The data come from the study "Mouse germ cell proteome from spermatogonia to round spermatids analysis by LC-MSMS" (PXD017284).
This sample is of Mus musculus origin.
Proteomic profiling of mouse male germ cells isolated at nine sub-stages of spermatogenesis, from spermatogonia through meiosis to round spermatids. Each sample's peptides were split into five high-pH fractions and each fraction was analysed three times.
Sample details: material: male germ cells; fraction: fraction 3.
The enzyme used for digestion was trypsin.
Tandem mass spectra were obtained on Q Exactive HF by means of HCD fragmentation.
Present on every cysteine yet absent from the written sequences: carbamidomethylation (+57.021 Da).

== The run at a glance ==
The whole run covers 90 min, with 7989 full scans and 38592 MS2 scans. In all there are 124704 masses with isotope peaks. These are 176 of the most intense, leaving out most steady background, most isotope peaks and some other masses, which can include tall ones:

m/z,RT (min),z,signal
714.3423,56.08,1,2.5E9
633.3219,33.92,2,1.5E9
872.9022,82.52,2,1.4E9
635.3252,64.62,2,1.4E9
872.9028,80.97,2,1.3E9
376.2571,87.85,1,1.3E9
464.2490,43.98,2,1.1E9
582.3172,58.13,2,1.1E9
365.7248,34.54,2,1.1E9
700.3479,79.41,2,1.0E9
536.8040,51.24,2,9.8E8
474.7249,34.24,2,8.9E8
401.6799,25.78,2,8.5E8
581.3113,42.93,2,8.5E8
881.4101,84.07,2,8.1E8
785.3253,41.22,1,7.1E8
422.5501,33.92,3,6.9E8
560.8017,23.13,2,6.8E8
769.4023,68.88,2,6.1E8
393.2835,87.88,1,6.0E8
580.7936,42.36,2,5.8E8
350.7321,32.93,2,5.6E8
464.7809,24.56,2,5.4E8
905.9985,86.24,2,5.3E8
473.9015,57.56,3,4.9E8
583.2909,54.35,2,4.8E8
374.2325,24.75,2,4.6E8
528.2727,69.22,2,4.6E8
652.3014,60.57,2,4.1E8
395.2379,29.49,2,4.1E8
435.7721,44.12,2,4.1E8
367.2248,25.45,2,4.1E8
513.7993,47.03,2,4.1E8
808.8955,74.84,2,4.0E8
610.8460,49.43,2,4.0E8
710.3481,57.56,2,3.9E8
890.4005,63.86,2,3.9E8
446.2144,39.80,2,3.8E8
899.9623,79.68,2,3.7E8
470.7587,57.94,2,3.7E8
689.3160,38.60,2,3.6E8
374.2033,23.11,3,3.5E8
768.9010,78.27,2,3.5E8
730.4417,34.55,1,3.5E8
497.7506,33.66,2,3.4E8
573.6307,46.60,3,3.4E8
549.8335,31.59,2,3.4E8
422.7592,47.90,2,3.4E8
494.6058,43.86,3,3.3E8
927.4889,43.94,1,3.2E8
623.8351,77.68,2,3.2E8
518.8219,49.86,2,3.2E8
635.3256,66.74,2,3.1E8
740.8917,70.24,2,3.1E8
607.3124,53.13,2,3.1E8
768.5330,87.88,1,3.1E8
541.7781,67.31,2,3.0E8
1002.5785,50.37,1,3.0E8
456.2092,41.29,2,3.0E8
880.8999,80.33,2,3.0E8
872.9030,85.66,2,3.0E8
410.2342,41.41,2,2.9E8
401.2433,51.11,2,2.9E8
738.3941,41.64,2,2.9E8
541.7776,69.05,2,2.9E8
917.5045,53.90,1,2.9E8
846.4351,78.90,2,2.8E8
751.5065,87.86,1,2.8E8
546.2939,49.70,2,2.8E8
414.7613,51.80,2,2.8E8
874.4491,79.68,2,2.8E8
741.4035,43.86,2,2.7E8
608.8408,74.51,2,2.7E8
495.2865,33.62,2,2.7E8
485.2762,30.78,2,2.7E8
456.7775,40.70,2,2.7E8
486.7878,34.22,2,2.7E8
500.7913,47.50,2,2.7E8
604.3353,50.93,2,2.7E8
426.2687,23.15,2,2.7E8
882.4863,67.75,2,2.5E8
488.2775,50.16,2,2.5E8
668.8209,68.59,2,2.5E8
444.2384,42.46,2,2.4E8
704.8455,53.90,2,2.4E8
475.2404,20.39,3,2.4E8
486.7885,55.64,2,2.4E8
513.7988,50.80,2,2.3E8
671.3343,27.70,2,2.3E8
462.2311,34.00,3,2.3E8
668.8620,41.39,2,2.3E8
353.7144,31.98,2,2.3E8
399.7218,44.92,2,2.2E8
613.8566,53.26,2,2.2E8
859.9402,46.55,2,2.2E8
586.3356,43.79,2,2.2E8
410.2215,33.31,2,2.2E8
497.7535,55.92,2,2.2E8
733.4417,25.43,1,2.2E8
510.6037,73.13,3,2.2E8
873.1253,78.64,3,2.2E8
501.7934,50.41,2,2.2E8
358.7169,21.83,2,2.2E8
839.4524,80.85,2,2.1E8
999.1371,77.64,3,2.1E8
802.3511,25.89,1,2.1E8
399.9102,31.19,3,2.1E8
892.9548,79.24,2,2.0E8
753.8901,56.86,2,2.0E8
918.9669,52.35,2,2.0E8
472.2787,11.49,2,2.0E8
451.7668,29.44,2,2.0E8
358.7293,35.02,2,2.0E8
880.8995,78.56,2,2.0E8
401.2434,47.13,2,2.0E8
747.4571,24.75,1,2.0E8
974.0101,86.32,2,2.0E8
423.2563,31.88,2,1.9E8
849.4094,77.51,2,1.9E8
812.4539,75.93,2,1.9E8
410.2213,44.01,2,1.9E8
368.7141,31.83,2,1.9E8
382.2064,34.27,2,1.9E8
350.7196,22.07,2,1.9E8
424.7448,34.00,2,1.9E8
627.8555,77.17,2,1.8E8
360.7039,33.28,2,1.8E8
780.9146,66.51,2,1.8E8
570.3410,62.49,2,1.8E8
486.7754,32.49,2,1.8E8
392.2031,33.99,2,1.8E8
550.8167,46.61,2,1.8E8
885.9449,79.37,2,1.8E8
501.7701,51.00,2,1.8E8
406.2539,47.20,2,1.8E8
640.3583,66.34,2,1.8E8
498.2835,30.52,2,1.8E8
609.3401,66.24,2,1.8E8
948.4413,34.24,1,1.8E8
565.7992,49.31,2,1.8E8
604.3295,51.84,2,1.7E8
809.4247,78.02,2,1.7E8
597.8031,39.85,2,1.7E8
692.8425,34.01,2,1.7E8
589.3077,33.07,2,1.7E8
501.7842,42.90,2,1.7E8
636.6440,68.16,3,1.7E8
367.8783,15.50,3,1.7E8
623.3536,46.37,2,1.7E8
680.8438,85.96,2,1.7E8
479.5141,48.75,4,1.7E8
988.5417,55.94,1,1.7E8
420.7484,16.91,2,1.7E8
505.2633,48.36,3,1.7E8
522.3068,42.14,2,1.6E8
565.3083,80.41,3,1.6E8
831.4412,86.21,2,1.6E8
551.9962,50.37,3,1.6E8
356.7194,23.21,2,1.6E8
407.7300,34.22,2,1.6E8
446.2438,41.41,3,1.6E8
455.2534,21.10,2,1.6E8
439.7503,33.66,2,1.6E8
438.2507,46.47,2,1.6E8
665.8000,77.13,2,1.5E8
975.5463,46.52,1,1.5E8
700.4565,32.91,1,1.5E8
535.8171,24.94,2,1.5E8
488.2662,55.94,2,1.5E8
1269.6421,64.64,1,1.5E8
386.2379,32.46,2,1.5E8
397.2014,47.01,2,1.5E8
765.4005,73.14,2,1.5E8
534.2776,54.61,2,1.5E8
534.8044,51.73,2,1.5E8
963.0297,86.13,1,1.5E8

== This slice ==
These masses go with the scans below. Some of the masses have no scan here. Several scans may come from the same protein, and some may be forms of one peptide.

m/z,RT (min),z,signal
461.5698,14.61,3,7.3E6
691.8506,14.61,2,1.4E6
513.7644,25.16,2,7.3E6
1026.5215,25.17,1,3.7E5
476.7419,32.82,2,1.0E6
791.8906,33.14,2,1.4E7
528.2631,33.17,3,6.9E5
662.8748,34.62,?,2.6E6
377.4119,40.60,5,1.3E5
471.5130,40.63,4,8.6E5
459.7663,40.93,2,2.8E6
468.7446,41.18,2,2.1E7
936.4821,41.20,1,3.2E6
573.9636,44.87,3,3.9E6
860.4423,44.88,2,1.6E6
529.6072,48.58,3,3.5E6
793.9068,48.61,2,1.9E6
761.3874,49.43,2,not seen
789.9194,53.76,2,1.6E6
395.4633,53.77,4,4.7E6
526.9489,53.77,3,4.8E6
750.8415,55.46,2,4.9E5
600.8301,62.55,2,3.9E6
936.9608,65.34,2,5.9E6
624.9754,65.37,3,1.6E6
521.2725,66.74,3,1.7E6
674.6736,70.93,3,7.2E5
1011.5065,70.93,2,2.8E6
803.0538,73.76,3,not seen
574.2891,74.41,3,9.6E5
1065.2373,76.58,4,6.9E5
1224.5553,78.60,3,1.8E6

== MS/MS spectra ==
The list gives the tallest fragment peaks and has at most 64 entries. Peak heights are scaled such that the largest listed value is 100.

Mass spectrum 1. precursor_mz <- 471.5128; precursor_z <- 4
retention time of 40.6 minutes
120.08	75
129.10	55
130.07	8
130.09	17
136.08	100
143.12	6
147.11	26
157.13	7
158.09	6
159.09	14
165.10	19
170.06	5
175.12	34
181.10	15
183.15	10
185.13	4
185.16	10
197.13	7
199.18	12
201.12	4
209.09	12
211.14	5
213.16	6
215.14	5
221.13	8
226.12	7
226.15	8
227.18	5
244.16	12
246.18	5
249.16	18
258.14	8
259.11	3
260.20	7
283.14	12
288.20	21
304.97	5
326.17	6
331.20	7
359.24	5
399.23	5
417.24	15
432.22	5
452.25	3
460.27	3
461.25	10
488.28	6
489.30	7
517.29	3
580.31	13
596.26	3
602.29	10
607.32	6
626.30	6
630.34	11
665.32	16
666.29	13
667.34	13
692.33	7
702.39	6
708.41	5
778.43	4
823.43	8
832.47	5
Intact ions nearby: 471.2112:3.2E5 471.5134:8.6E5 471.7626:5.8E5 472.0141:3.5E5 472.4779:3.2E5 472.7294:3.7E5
Assigned peaks:
136.08 → imm(Y)
158.09 → y1-NH3
175.12 → y1
209.09 → b2-H2O
288.20 → y2
326.17 → int(PLD)
399.23 → y3-H2O
417.24 → y3
517.29 → y8++
580.31 → y4
607.32 → b5-H2O
708.41 → y5
823.43 → y6
832.47 → b7-H2O
Suggested sequence: EPELRPKPLDKYELR, probability 0.99
Protein: Histone-lysine N-methyltransferase KMT5C (Kmt5c, Q6Q783)

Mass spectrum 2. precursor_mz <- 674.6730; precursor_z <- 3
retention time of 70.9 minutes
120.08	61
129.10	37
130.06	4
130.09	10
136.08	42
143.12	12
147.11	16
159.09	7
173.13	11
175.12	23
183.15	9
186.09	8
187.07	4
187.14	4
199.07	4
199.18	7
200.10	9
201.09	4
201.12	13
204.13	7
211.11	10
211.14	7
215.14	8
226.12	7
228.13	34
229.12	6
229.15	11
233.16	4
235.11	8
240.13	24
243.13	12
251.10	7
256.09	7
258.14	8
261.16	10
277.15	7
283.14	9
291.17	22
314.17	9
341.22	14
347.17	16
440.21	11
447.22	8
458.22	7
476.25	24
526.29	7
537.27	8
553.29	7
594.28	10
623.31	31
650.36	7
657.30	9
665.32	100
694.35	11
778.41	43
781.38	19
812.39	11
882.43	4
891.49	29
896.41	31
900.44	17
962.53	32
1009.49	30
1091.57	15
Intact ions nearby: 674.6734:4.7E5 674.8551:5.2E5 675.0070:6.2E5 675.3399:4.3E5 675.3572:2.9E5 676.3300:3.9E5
Assigned peaks:
120.08 → imm(F)
129.10 → y1-H2O
130.09 → y1-NH3
147.11 → y1
204.13 → y2
211.11 → b2-NH3
228.13 → b2
291.17 → y3
341.22 → b3
476.25 → y5
623.31 → y6
694.35 → y7
781.38 → y8
882.43 → b9-H2O
896.41 → y9
900.44 → b9
1009.49 → y10
Suggested sequence: VQLSTGEQGIIDSAFGQSGK, probability 0.99
Protein: Selenocysteine-specific elongation factor (Eefsec, Q9JHW4)

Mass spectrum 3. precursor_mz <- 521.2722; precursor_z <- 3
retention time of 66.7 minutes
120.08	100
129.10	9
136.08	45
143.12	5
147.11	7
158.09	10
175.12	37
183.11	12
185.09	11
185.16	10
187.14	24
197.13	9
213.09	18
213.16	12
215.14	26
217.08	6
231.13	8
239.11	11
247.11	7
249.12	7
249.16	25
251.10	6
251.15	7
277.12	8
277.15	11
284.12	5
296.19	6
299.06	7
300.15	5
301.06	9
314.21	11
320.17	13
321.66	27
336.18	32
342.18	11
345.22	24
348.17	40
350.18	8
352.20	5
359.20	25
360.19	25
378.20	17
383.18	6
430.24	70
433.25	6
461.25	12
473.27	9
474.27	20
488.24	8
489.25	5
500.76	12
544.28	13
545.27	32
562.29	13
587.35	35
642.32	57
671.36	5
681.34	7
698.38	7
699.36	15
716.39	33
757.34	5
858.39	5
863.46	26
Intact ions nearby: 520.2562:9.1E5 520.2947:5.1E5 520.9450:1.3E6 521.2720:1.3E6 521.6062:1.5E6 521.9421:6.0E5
Assigned peaks:
120.08 → imm(F)
158.09 → y1-NH3
175.12 → y1
183.11 → a2
187.14 → int(LT-CO)
197.13 → int(LT-H2O)
215.14 → int(LT)
231.13 → b4++
239.11 → int(TH)
249.12 → int(FE-CO)
251.15 → int(HL)
277.12 → int(FE)
300.15 → int(LEG)
320.17 → a3
345.22 → y3
348.17 → b3
350.18 → b6++
352.20 → int(HLT)
433.25 → a4
461.25 → b4
474.27 → y4
488.24 → b8++
500.76 → y8++
544.28 → b5-H2O
545.27 → b5-NH3
562.29 → b5
587.35 → y5
671.36 → a6
681.34 → b6-H2O
698.38 → y6-H2O
699.36 → b6
716.39 → y6
863.46 → y7
Suggested sequence: [-17.0265]-QVHLTHFELEGLR, probability 0.99
Protein: Lysine-specific demethylase 2A (Kdm2a, P59997)

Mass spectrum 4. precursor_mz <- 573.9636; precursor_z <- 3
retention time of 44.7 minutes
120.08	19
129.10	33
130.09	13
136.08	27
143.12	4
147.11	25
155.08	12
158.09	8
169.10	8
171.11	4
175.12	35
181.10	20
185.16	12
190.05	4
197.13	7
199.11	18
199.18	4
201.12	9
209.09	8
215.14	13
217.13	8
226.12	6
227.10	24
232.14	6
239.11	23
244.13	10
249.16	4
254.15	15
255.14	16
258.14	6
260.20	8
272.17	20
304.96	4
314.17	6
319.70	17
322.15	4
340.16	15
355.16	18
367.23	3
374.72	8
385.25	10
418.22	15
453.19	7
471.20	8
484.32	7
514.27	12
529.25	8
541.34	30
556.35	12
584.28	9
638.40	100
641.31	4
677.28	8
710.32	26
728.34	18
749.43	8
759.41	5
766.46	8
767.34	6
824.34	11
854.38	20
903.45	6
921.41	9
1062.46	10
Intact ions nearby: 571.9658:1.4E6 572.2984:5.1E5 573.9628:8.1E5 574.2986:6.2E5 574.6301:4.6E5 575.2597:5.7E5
Assigned peaks:
143.12 → int(LG-CO)
155.08 → int(PG)
158.09 → y1-NH3
171.11 → int(LG)
175.12 → y1
226.12 → int(QP)
227.10 → b4-H2O++
239.11 → b2
254.15 → int(PGV)
255.14 → y2-NH3
258.14 → int(LGS)
272.17 → y2
319.70 → y6++
322.15 → b3-H2O
340.16 → b3
355.16 → int(PEQ)
367.23 → int(PGVI)
385.25 → y3
453.19 → b4-H2O
471.20 → b4
484.32 → y4
541.34 → y5
584.28 → b5
638.40 → y6
641.31 → b6
710.32 → b7-H2O
728.34 → b7
749.43 → y7-NH3
766.46 → y7
Suggested sequence: THTMLGSPEQPGVIPR, probability 0.99
Protein: Kinesin-like protein KIF22 (Kif22, Q3V300)

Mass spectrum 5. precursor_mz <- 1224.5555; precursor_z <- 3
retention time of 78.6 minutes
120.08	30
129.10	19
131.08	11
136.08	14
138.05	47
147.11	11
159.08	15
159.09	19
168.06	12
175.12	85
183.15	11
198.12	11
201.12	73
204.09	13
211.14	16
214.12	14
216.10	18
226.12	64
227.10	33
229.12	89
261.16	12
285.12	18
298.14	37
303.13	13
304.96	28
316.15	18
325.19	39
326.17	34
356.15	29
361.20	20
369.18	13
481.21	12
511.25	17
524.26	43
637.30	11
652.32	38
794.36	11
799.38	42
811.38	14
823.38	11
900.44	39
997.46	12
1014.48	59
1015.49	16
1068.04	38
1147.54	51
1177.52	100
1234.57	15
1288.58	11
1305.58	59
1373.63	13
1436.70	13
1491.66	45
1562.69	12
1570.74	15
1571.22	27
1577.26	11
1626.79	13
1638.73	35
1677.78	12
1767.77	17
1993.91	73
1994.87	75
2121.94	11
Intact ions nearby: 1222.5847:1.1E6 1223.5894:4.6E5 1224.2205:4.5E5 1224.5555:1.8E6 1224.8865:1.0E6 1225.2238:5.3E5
Assigned peaks:
120.08 → imm(F)
131.08 → int(SA-CO)
136.08 → imm(Y)
159.08 → int(SA)
159.09 → imm(W)
175.12 → y1
198.12 → int(PQ-CO)
201.12 → a2
216.10 → int(SQ)
226.12 → int(PQ)
227.10 → int(PE)
229.12 → b2
298.14 → b3-H2O
303.13 → int(SAGS)
316.15 → b3
325.19 → int(PQV)
361.20 → y2
369.18 → b4-H2O
481.21 → int(HSQQ)
524.26 → y3
652.32 → y4
799.38 → y5
900.44 → y6
997.46 → y14++
1014.48 → y7
1177.52 → y8
1288.58 → y9-NH3
1305.58 → y9
1491.66 → y10
1638.73 → y11
1677.78 → b17
1767.77 → y12
1993.91 → y14
2121.94 → y15
Suggested sequence: VESAGSPQVADGVHSQQPEEFWQYNTFQYWR at M+1, probability 0.98
Protein: Uncharacterized protein C9orf40 homolog (Q8VCE4)

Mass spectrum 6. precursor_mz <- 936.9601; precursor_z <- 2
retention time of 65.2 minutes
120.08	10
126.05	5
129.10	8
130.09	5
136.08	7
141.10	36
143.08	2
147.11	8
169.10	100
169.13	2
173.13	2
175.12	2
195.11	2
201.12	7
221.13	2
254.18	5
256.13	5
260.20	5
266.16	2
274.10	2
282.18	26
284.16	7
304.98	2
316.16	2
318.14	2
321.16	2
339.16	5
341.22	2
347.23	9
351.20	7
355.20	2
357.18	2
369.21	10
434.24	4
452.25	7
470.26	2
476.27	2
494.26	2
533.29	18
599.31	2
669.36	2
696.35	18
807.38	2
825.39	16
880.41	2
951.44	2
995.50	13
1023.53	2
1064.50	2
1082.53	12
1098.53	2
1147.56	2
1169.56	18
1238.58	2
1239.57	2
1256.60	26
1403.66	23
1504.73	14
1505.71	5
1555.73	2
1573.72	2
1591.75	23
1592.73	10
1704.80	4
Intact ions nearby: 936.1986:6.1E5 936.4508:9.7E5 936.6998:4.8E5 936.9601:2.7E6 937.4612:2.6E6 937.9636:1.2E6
Assigned peaks:
120.08 → imm(F)
129.10 → y1-H2O
130.09 → y1-NH3
136.08 → imm(Y)
141.10 → a2
147.11 → y1
169.10 → b2
173.13 → int(IS-CO)
201.12 → int(IS)
254.18 → a3
260.20 → y2
274.10 → int(GES)
282.18 → b3
341.22 → a4
347.23 → y3
351.20 → b4-H2O
369.21 → b4
452.25 → b5-H2O
470.26 → b5
476.27 → y4
533.29 → y5
599.31 → b6-H2O
696.35 → y6
807.38 → y7-H2O
825.39 → y7
995.50 → y9
1082.53 → y10
1169.56 → y11
1238.58 → y12-H2O
1239.57 → y12-NH3
1256.60 → y12
1403.66 → y13
1573.72 → y15-H2O
1591.75 → y15
Suggested sequence: PAISTFSSSGIEYGESLK, probability 0.99
Protein: Nuclear pore complex protein Nup153 (Nup153, E9Q3G8)

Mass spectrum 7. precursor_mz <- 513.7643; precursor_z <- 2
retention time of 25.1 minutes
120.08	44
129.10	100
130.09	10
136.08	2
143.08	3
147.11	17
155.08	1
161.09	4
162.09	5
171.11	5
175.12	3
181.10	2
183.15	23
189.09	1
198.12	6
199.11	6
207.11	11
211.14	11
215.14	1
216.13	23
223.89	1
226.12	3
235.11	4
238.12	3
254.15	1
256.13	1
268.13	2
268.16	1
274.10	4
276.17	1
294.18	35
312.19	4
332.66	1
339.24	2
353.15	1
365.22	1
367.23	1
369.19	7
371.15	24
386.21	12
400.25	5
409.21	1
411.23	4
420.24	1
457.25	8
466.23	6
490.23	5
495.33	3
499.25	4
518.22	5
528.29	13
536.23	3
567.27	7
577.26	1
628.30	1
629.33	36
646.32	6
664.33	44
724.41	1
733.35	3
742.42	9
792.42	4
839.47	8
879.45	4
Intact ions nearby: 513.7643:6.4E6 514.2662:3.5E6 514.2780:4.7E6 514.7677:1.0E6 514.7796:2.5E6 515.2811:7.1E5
Assigned peaks:
120.08 → imm(F)
129.10 → y1-H2O
130.09 → y1-NH3
147.11 → y1
207.11 → a2
235.11 → b2
256.13 → int(PTG)
274.10 → int(TGD)
276.17 → y2-H2O
294.18 → y2
332.66 → y6++
371.15 → int(PTGD)
409.21 → y3
466.23 → y4
518.22 → int(PTGDF)
567.27 → y5
646.32 → y6-H2O
664.33 → y6
733.35 → b7
792.42 → y7
879.45 → y8
Suggested sequence: FSKPTGDFK, probability 0.99
Protein: Nuclear pore complex protein Nup153 (Nup153, E9Q3G8)
Likely also present: STPLTAAPGGR, charge 2, m/z 514.28; its peaks: y1 175.12, b2 189.09, y4 386.21, y5 457.25, y6 528.29, y7 629.33, y8 742.42, y9 839.47

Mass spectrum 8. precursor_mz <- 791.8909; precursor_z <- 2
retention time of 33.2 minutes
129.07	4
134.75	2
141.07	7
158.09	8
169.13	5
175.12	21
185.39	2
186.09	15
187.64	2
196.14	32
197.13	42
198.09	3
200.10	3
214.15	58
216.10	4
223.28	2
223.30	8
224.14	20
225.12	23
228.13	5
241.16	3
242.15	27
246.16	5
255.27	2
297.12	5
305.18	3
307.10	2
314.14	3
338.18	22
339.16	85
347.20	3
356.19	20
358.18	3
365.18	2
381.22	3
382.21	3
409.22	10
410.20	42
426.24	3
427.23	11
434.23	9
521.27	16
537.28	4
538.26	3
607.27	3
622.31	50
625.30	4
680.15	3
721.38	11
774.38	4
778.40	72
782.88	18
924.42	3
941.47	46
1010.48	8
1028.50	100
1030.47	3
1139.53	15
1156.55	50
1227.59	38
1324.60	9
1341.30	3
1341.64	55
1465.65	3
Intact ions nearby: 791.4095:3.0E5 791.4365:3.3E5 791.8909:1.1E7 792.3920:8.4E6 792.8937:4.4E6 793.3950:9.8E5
Assigned peaks:
158.09 → y1-NH3
175.12 → y1
186.09 → int(NA)
198.09 → int(QS-H2O)
200.10 → int(AQ)
214.15 → a2
216.10 → int(QS)
224.14 → b2-H2O
225.12 → b2-NH3
228.13 → int(LN)
242.15 → b2
246.16 → y2
314.14 → int(NAQ)
338.18 → b3-H2O
339.16 → b3-NH3
347.20 → y3
356.19 → b3
409.22 → b4-H2O
410.20 → b4-NH3
427.23 → b4
434.23 → y4
521.27 → y5
537.28 → b5-H2O
538.26 → b5-NH3
622.31 → y6
625.30 → b6-NH3
721.38 → y7
778.40 → y8
782.88 → precursor-H2O++
941.47 → y9
1010.48 → y10-H2O
1028.50 → y10
1139.53 → y11-NH3
1156.55 → y11
1227.59 → y12
1324.60 → y13-NH3
1341.64 → y13
Suggested sequence: QLNAQSYGVTSSTAR, probability 0.99
Protein: Nuclear pore complex protein Nup153 (Nup153, E9Q3G8)

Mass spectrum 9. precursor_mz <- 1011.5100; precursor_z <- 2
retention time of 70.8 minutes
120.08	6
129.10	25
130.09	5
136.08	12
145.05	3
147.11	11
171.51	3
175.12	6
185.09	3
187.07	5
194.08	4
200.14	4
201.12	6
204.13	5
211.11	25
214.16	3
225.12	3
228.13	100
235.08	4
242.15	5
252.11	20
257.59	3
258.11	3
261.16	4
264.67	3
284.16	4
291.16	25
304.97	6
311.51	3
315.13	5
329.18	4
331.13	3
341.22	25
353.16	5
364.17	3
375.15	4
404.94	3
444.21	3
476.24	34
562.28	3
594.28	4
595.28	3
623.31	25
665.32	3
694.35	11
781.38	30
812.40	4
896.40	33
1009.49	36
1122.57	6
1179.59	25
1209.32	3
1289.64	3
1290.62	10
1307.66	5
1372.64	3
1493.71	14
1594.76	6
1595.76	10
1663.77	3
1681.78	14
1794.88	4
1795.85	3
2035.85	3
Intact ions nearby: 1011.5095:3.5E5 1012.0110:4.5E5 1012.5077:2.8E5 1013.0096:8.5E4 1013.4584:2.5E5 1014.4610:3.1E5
The same neutral mass as scan 2, in a different charge state and at about the same time. The peaks in common include that scan's y2, y3, y5, y6, y7, y8, y9 and y10.
Assigned peaks:
120.08 → imm(F)
129.10 → y1-H2O
130.09 → y1-NH3
147.11 → y1
187.07 → int(GE)
200.14 → a2
201.12 → int(LS)
204.13 → y2
211.11 → b2-NH3
214.16 → int(QL-CO)
228.13 → b2
242.15 → int(QL)
258.11 → int(EQ)
291.16 → y3
315.13 → int(GEQ)
329.18 → int(QLS)
341.22 → b3
375.15 → int(STGE)
476.24 → y5
623.31 → y6
694.35 → y7
781.38 → y8
896.40 → y9
1009.49 → y10
1122.57 → y11
1179.59 → y12
1289.64 → y13-H2O
1290.62 → y13-NH3
1307.66 → y13
1493.71 → y15
1594.76 → y16
1595.76 → y16 iso1
1663.77 → y17-H2O
1681.78 → y17
1794.88 → y18
Suggested sequence: VQLSTGEQGIIDSAFGQSGK, probability 0.99
Protein: Selenocysteine-specific elongation factor (Eefsec, Q9JHW4)

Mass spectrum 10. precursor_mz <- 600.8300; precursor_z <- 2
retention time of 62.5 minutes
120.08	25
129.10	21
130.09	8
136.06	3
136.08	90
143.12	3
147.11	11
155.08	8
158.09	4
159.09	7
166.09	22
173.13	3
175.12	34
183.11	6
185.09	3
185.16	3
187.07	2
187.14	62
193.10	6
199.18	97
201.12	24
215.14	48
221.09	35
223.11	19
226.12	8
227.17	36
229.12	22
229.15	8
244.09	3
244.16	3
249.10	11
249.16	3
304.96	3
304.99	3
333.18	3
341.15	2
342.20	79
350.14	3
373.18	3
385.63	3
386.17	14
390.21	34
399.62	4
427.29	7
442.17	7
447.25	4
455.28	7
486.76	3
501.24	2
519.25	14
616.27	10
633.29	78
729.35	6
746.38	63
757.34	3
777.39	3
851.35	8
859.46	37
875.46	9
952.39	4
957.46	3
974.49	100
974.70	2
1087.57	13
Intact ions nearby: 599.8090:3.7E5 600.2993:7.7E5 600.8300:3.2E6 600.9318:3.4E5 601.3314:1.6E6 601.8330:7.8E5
Assigned peaks:
158.09 → y1-NH3
175.12 → y1
187.07 → int(EG)
199.18 → a2
201.12 → int(LD-CO)
227.17 → b2
229.12 → int(LD)
244.09 → int(NE)
342.20 → b3
373.18 → y4-NH3
390.21 → y4
427.29 → a4
455.28 → b4
501.24 → y5-H2O
519.25 → y5
616.27 → y6-NH3
633.29 → y6
729.35 → y7-NH3
746.38 → y7
859.46 → y8
957.46 → y9-NH3
974.49 → y9
1087.57 → y10
Suggested sequence: LLDLLNEGSAR, probability 0.99
Protein: Kinesin-like protein KIF22 (Kif22, Q3V300)

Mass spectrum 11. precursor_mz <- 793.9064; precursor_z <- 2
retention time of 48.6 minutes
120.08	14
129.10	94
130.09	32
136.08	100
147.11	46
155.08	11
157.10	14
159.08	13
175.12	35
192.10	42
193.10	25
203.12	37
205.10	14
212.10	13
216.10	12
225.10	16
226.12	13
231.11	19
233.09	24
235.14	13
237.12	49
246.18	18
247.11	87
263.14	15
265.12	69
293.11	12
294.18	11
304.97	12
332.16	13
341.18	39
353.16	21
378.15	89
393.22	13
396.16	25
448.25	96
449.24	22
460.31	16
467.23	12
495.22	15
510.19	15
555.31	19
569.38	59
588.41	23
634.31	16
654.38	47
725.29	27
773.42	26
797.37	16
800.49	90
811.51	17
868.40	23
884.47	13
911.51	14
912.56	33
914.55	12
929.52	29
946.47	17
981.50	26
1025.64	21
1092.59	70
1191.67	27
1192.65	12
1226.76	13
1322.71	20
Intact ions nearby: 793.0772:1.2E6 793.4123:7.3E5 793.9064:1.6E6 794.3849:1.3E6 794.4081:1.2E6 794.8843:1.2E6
Assigned peaks:
129.10 → y1-H2O
130.09 → y1-NH3
136.08 → imm(Y)
147.11 → y1
203.12 → int(MV-CO)
205.10 → int(TM-CO)
231.11 → int(MV)
233.09 → int(TM)
235.14 → int(VY-CO)
237.12 → a2
246.18 → y2
247.11 → b2-H2O
263.14 → int(VY)
265.12 → b2
293.11 → int(YE)
332.16 → int(TMV)
341.18 → int(PDK)
378.15 → b3-H2O
396.16 → b3
460.31 → y4
467.23 → a4
495.22 → b4
555.31 → int(PDKTL)
588.41 → y5
654.38 → int(PDKTLV)
800.49 → y7
911.51 → y8-H2O
929.52 → y8
1092.59 → y9
1191.67 → y10
1322.71 → y11
Suggested sequence: YTMVYEPDKTLVK, probability 0.99
Protein: BCLAF1 and THRAP3 family member 3 (Bclaf3, A2AG58)

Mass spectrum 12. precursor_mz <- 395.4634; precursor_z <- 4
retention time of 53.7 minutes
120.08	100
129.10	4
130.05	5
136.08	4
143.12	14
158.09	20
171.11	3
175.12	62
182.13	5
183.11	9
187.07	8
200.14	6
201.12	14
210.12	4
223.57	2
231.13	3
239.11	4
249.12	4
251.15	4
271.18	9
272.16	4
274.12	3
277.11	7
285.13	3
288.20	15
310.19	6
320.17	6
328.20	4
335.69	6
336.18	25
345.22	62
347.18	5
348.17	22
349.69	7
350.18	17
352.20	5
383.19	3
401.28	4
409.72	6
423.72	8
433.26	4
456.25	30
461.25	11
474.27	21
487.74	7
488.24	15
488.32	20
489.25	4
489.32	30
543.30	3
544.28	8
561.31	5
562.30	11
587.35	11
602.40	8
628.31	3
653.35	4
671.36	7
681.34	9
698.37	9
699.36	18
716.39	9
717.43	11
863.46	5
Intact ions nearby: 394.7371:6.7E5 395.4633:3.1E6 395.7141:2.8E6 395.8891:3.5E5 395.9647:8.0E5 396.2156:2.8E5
Compared with scan 3, this peptide measures about 17.03 Da heavier. The peaks in common include that scan's y1, y3, y4 and y5.
Assigned peaks:
120.08 → imm(F)
143.12 → int(GL-CO)
158.09 → y1-NH3
171.11 → int(GL)
175.12 → y1
187.07 → int(EG)
200.14 → a2
210.12 → b2-H2O
239.11 → int(TH)
249.12 → int(FE-CO)
251.15 → int(HL)
271.18 → y2-NH3
277.11 → int(FE)
285.13 → int(HF)
288.20 → y2
328.20 → y3-NH3
345.22 → y3
347.18 → b3-H2O
348.17 → b3-NH3
349.69 → b6-H2O++
350.18 → b6-NH3++
352.20 → int(HLT)
423.72 → b7-NH3++
456.25 → y4-H2O
461.25 → b4-NH3
474.27 → y4
487.74 → b8-H2O++
488.24 → b8-NH3++
544.28 → b9-H2O++
561.31 → b5-H2O
562.30 → b5-NH3
587.35 → y5
698.37 → b6-H2O
699.36 → b6-NH3
863.46 → b7
Suggested sequence: QVHLTHFELEGLR, probability 0.99
Protein: Lysine-specific demethylase 2A (Kdm2a, P59997)

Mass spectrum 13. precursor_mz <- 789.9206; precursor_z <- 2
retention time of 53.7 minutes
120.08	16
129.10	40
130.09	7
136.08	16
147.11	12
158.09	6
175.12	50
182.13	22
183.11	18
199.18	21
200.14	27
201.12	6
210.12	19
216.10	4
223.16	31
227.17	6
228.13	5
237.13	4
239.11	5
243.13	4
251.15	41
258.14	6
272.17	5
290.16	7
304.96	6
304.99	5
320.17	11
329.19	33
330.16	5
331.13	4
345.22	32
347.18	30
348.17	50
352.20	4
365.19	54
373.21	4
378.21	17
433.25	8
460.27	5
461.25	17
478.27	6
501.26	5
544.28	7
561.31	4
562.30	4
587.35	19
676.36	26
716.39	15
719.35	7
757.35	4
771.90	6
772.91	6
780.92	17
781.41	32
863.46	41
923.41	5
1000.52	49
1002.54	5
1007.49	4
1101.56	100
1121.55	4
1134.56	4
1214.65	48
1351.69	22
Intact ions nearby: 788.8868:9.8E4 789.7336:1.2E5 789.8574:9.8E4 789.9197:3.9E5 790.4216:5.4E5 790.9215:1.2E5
Same neutral mass as scan 12, in a different charge state and at about the same time. Recurring here: scan 12's b7, y1, y3 and y5.
Assigned peaks:
120.08 → imm(F)
158.09 → y1-NH3
175.12 → y1
200.14 → a2
210.12 → b2-H2O
223.16 → int(HL-CO)
228.13 → b2
237.13 → int(VH)
239.11 → int(TH)
243.13 → int(EL)
251.15 → int(HL)
345.22 → y3
347.18 → b3-H2O
348.17 → b3-NH3
365.19 → b3
460.27 → b4-H2O
461.25 → b4-NH3
478.27 → b4
544.28 → b9-H2O++
561.31 → b5-H2O
562.30 → b5-NH3
587.35 → y5
676.36 → y11++
716.39 → b6
780.92 → precursor-H2O++
781.41 → precursor-NH3++
863.46 → b7
1000.52 → y8
1101.56 → y9
1214.65 → y10
1351.69 → y11
Suggested sequence: QVHLTHFELEGLR, probability 0.99
Protein: Lysine-specific demethylase 2A (Kdm2a, P59997)

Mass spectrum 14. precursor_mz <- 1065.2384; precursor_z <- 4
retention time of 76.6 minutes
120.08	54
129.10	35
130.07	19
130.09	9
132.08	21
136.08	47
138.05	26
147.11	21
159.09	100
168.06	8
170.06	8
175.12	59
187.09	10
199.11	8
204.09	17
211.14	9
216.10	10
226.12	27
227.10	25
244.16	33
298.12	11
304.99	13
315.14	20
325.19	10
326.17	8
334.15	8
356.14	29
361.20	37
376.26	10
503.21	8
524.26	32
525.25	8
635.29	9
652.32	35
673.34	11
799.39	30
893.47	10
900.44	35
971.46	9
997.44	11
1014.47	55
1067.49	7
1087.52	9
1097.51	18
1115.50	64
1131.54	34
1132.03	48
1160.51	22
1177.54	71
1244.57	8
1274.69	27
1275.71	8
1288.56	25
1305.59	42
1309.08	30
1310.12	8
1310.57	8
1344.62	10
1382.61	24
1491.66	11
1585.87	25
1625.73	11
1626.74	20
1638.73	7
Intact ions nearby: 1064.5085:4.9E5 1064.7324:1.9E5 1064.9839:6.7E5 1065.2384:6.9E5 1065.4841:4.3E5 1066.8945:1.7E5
Assigned peaks:
120.08 → imm(F)
136.08 → imm(Y)
159.09 → imm(W)
175.12 → y1
199.11 → int(PE-CO)
216.10 → int(SQ)
226.12 → int(PQ)
227.10 → int(PE)
315.14 → int(WQ)
325.19 → int(PQV)
334.15 → int(FW)
356.14 → int(PEE)
361.20 → y2
503.21 → int(PEEF)
524.26 → y3
635.29 → y4-NH3
652.32 → y4
799.39 → y5
900.44 → y6
971.46 → b11
997.44 → y14++
1014.47 → y7
1067.49 → b23++
1097.51 → b13-H2O
1115.50 → b13
1131.54 → b24++
1160.51 → y8-NH3
1177.54 → y8
1244.57 → b26++
1288.56 → y9-NH3
1305.59 → y9
1309.08 → b27++
1382.61 → b28++
1491.66 → y10
1625.73 → b18
1626.74 → b18 iso1
1638.73 → y11
Suggested sequence: AAGGGDRVESAGSPQVADGVHSQQPEEFWQYNTFQYWR at M+3, probability 0.90
Protein: Uncharacterized protein C9orf40 homolog (Q8VCE4)

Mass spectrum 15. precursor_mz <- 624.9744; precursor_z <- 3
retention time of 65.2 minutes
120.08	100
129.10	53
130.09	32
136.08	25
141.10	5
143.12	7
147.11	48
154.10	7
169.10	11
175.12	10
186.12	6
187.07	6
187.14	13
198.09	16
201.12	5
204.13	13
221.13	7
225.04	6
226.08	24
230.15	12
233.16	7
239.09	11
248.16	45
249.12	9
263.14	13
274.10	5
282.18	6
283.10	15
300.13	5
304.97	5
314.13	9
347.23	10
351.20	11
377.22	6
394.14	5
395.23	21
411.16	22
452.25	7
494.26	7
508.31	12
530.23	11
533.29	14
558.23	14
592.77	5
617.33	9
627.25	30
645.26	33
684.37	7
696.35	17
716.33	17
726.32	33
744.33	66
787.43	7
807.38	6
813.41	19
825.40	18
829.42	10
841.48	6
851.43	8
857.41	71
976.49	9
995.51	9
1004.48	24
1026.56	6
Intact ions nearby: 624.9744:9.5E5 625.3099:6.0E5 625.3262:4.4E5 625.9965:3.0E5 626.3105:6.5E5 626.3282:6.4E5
Same neutral mass as scan 6, in a different charge state and at about the same time. Shared peaks include that scan's b2, b3, y1, y3, y5, y6, y7 and y9.
Assigned peaks:
120.08 → imm(F)
129.10 → y1-H2O
130.09 → y1-NH3
136.08 → imm(Y)
141.10 → a2
147.11 → y1
169.10 → b2
274.10 → int(GES)
282.18 → b3
347.23 → y3
351.20 → b4-H2O
452.25 → b5-H2O
533.29 → y5
617.33 → b6
696.35 → y6
807.38 → y7-H2O
825.40 → y7
995.51 → y9
Suggested sequence: PAISTFSSSGIEYGESLK, probability 0.99
Protein: Nuclear pore complex protein Nup153 (Nup153, E9Q3G8)

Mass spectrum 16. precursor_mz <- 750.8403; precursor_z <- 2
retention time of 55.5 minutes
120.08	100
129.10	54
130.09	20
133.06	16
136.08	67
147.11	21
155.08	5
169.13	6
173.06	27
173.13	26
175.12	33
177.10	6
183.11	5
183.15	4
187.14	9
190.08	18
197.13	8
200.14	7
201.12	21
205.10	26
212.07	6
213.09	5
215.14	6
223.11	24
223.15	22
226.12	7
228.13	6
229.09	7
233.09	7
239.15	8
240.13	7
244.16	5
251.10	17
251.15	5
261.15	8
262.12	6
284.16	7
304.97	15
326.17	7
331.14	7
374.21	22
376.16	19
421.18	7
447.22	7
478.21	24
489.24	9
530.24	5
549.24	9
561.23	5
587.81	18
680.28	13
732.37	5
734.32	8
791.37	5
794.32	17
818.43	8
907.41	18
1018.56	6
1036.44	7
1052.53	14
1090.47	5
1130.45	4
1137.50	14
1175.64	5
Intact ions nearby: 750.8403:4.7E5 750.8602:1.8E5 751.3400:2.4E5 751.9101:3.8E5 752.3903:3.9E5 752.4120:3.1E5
Assigned peaks:
129.10 → y1-H2O
130.09 → y1-NH3
136.08 → imm(Y)
147.11 → y1
223.11 → a2
233.09 → b2-H2O
251.10 → b2
261.15 → y2
421.18 → y3
447.22 → b4-H2O
478.21 → y4
549.24 → y5
680.28 → y6
794.32 → y7
907.41 → y8
1036.44 → y9
1137.50 → y10
Suggested sequence: YSLTELNMAGCNK, probability 0.99
Protein: Lysine-specific demethylase 2A (Kdm2a, P59997)

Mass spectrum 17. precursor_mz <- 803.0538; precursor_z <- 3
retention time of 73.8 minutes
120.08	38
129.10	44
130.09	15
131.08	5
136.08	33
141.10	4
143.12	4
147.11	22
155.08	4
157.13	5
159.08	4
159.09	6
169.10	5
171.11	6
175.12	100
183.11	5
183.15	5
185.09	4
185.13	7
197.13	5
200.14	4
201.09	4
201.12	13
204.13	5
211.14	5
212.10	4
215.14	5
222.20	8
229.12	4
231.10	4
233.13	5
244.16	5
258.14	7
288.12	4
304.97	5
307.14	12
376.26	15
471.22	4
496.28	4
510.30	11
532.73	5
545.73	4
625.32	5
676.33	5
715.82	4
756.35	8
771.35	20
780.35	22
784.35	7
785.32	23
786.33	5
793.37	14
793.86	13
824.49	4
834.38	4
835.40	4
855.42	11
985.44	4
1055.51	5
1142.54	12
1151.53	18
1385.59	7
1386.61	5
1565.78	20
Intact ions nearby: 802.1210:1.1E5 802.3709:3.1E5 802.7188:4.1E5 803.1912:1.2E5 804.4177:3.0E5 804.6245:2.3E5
Assigned peaks:
129.10 → y1-H2O
130.09 → y1-NH3
136.08 → imm(Y)
147.11 → y1
258.14 → int(GIS)
288.12 → int(ETG)
510.30 → y4
625.32 → y5
676.33 → b6
756.35 → y6
834.38 → b8
855.42 → y7
1055.51 → y9
1142.54 → y10
1151.53 → b11
Suggested sequence: KYAPSETGPYGISAEVMDTYVK at M+1, probability 0.90
Protein: Phosphatidylinositol 3-kinase catalytic subunit type 3 (Pik3c3, Q6PF93)

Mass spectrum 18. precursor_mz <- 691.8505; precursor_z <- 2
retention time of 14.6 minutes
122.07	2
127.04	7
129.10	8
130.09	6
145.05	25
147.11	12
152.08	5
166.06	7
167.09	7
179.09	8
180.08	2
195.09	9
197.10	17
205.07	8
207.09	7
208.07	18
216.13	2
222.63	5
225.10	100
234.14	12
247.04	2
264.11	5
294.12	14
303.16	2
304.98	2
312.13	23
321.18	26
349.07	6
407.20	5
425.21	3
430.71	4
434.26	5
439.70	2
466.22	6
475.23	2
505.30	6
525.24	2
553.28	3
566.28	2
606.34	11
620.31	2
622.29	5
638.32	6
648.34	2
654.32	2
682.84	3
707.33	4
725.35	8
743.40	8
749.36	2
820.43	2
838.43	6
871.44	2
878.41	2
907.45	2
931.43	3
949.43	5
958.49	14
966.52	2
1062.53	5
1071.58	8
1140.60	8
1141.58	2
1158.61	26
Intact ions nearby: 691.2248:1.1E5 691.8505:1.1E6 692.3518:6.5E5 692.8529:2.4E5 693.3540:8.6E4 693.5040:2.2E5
Assigned peaks:
129.10 → y1-H2O
130.09 → y1-NH3
147.11 → y1
197.10 → a2
207.09 → b2-H2O
216.13 → y2-H2O
225.10 → b2
234.14 → y2
294.12 → b3-H2O
303.16 → y3-H2O
312.13 → b3
321.18 → y3
407.20 → b4-H2O
425.21 → b4
430.71 → b8-H2O++
434.26 → y4
466.22 → b9-H2O++
475.23 → b9++
505.30 → y5
566.28 → b11-H2O++
606.34 → y6
622.29 → b6-H2O
682.84 → precursor-H2O++
743.40 → y7
878.41 → b8
931.43 → b9-H2O
958.49 → y9
1062.53 → b10
1071.58 → y10
1140.60 → y11-H2O
1141.58 → y11-NH3
1158.61 → y11
Suggested sequence: SHSLSQHTAISSK, probability 0.99
Protein: Nuclear pore complex protein Nup153 (Nup153, E9Q3G8)

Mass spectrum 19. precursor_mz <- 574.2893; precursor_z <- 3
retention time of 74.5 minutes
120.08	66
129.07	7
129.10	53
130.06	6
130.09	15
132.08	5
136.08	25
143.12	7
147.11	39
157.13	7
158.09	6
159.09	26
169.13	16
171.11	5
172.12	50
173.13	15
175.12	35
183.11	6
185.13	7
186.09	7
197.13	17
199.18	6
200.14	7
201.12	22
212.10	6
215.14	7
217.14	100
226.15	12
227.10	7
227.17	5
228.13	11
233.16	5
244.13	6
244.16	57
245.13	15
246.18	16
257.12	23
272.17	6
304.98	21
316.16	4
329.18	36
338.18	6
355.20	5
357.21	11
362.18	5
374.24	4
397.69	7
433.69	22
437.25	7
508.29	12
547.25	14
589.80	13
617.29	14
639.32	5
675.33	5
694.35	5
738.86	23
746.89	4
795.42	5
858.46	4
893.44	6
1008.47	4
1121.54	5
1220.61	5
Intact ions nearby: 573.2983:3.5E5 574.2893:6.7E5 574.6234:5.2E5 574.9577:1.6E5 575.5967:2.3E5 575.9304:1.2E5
Assigned peaks:
129.10 → y1-H2O
130.09 → y1-NH3
147.11 → y1
217.14 → a2
226.15 → y2-H2O
244.16 → y2
245.13 → b2
257.12 → int(AGQ)
316.16 → b3
355.20 → y3-H2O
694.35 → y13-H2O++
738.86 → y14++
795.42 → y15++
1008.47 → y9
1121.54 → y10
1220.61 → y11
Suggested sequence: MIAGQVLDINLAAEPK with a calcium ion in place of two protons (+37.947 Da) (unlocalised), probability 0.90
Protein: Heterogeneous nuclear ribonucleoproteins C1/C2 (Hnrnpc, Q9Z204)

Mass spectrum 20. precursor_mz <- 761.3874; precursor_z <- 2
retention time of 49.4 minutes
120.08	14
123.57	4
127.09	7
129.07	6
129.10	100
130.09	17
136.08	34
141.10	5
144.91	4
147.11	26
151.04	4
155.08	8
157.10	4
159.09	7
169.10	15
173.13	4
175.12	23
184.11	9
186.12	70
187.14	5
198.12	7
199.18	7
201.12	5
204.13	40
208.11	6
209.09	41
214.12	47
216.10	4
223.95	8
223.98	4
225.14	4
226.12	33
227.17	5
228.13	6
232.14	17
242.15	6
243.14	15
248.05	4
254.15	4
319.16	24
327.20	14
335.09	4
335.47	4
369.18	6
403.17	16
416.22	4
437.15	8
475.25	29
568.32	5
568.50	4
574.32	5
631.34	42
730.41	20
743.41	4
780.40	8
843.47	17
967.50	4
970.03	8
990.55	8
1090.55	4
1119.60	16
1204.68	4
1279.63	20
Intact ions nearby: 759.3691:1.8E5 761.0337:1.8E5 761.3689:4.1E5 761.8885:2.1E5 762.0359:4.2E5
Assigned peaks:
120.08 → imm(F)
129.10 → y1-H2O
130.09 → y1-NH3
147.11 → y1
186.12 → y2-H2O
204.13 → y2
214.12 → int(GVG)
225.14 → b2-H2O
226.12 → b2-NH3
243.14 → b2
319.16 → y3
403.17 → b3
437.15 → int(CEF)
475.25 → y5
574.32 → y6
631.34 → y7
730.41 → y8
990.55 → y10
1119.60 → y11
1279.63 → y12
Suggested sequence: NKCEFLVGVGVDGK, probability 0.99
Protein: tRNA (uracil-5-)-methyltransferase homolog A (Trmt2a, Q8BNV1)

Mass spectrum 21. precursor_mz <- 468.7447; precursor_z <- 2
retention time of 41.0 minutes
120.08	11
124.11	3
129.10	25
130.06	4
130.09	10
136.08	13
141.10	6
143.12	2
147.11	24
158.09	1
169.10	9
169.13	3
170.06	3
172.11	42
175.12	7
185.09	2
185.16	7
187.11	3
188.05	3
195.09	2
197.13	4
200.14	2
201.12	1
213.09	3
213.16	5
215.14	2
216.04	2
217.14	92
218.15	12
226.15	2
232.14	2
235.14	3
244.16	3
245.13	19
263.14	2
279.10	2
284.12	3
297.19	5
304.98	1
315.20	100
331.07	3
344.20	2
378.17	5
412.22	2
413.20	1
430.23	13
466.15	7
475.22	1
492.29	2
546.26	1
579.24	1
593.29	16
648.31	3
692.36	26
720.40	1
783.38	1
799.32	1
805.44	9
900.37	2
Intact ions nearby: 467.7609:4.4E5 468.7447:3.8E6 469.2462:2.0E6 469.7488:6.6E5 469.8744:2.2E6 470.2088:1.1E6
Assigned peaks:
129.10 → y1-H2O
130.09 → y1-NH3
136.08 → imm(Y)
141.10 → int(PA-CO)
147.11 → y1
169.10 → int(PA)
185.09 → int(DP-CO)
185.16 → int(LV-CO)
200.14 → y2-H2O
201.12 → y2-NH3
213.09 → int(DP)
213.16 → int(LV)
217.14 → a2
218.15 → y2
235.14 → int(VY-CO)
245.13 → b2
263.14 → int(VY)
279.10 → int(YD)
284.12 → int(DPA)
297.19 → y3-H2O
315.20 → y3
344.20 → b3
378.17 → int(VYD)
412.22 → y4-H2O
413.20 → y4-NH3
430.23 → y4
475.22 → int(VYDP)
593.29 → y5
692.36 → y6
805.44 → y7
Suggested sequence: MLVYDPAK, probability 0.99
Protein: Cyclin-dependent kinase 1 (Cdk1, P11440)

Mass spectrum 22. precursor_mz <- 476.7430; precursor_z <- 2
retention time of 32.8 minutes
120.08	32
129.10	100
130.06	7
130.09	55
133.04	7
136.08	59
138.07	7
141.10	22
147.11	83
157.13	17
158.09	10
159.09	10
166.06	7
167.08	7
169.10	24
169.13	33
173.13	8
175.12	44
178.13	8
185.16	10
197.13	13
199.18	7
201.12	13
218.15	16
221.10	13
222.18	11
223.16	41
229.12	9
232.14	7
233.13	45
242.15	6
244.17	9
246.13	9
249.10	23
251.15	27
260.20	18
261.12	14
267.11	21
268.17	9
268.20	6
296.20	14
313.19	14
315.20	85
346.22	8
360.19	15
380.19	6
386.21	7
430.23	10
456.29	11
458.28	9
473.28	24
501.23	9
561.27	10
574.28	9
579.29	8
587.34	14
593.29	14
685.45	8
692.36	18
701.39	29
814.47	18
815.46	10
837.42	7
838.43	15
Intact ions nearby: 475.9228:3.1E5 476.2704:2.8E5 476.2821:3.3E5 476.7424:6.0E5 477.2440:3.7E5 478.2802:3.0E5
Compared with scan 21, the neutral mass is about 16.00 Da heavier. Recurring here: scan 21's y1, y2, y3, y4, y5 and y6. Moved by the same mass: that scan's b2 to 261.12, b3 to 360.19.
Assigned peaks:
129.10 → y1-H2O
130.09 → y1-NH3
136.08 → imm(Y)
147.11 → y1
197.13 → b2-CH4SO
201.12 → y2-NH3
218.15 → y2
233.13 → a2
261.12 → b2
296.20 → b3-CH4SO
315.20 → y3
360.19 → b3
430.23 → y4
593.29 → y5
692.36 → y6
Suggested sequence: M[+15.9949]LVYDPAK, probability 0.99
Protein: Cyclin-dependent kinase 1 (Cdk1, P11440)

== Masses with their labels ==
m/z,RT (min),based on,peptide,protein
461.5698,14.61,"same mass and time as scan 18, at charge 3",SHSLSQHTAISSK,Nup153
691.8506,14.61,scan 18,SHSLSQHTAISSK,Nup153
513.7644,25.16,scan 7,FSKPTGDFK,Nup153
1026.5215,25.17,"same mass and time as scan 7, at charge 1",FSKPTGDFK,Nup153
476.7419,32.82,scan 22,M[+15.9949]LVYDPAK,Cdk1
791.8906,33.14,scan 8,QLNAQSYGVTSSTAR,Nup153
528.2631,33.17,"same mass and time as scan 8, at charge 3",QLNAQSYGVTSSTAR,Nup153
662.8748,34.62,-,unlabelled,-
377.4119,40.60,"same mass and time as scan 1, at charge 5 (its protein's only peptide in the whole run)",EPELRPKPLDKYELR,Kmt5c (rests on one peptide)
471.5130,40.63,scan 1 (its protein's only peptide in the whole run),EPELRPKPLDKYELR,Kmt5c (rests on one peptide)
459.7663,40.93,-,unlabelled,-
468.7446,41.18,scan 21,MLVYDPAK,Cdk1
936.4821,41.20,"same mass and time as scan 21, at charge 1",MLVYDPAK,Cdk1
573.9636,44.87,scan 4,THTMLGSPEQPGVIPR,Kif22
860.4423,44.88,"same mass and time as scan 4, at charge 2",THTMLGSPEQPGVIPR,Kif22
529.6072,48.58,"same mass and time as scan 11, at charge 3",YTMVYEPDKTLVK,Bclaf3
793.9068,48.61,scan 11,YTMVYEPDKTLVK,Bclaf3
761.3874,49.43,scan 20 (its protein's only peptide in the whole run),NKCEFLVGVGVDGK,Trmt2a (rests on one peptide)
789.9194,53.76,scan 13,QVHLTHFELEGLR,Kdm2a
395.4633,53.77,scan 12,QVHLTHFELEGLR,Kdm2a
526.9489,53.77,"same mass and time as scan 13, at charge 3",QVHLTHFELEGLR,Kdm2a
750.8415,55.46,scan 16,YSLTELNMAGCNK,Kdm2a
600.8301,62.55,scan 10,LLDLLNEGSAR,Kif22
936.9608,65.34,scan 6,PAISTFSSSGIEYGESLK,Nup153
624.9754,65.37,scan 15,PAISTFSSSGIEYGESLK,Nup153
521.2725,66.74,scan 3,[-17.0265]-QVHLTHFELEGLR,Kdm2a
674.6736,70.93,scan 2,VQLSTGEQGIIDSAFGQSGK,Eefsec
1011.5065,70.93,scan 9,VQLSTGEQGIIDSAFGQSGK,Eefsec
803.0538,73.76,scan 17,KYAPSETGPYGISAEVMDTYVK at M+1,Pik3c3
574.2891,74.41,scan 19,MIAGQVLDINLAAEPK with a calcium ion in place of two protons (+37.947 Da) (unlocalised),Hnrnpc
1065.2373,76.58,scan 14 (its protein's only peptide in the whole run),AAGGGDRVESAGSPQVADGVHSQQPEEFWQYNTFQYWR at M+3,Uncharacterized protein C9orf40 homolog (Q8VCE4) (rests on one peptide)
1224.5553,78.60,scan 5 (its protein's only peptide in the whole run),VESAGSPQVADGVHSQQPEEFWQYNTFQYWR at M+1,Uncharacterized protein C9orf40 homolog (Q8VCE4) (rests on one peptide)

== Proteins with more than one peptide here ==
- Scans 3, 12, 13 and 16: 2 peptides of Lysine-specific demethylase 2A (Kdm2a, P59997). These scans cover residues 450-462 and 1093-1105 of its 1161 residues.
- Scans 4 and 10: 2 peptides of Kinesin-like protein KIF22 (Kif22, Q3V300). These scans cover residues 129-144 and 587-597 of its 660 residues.
- Scans 5 and 14: 2 peptides of Uncharacterized protein C9orf40 homolog (Q8VCE4). These scans cover residues 90-127 of its 163 residues.
- Scans 6, 7, 8, 15 and 18: 4 peptides of Nuclear pore complex protein Nup153 (Nup153, E9Q3G8). These scans cover residues 216-228, 296-310, 636-653 and 941-949 of its 1462 residues.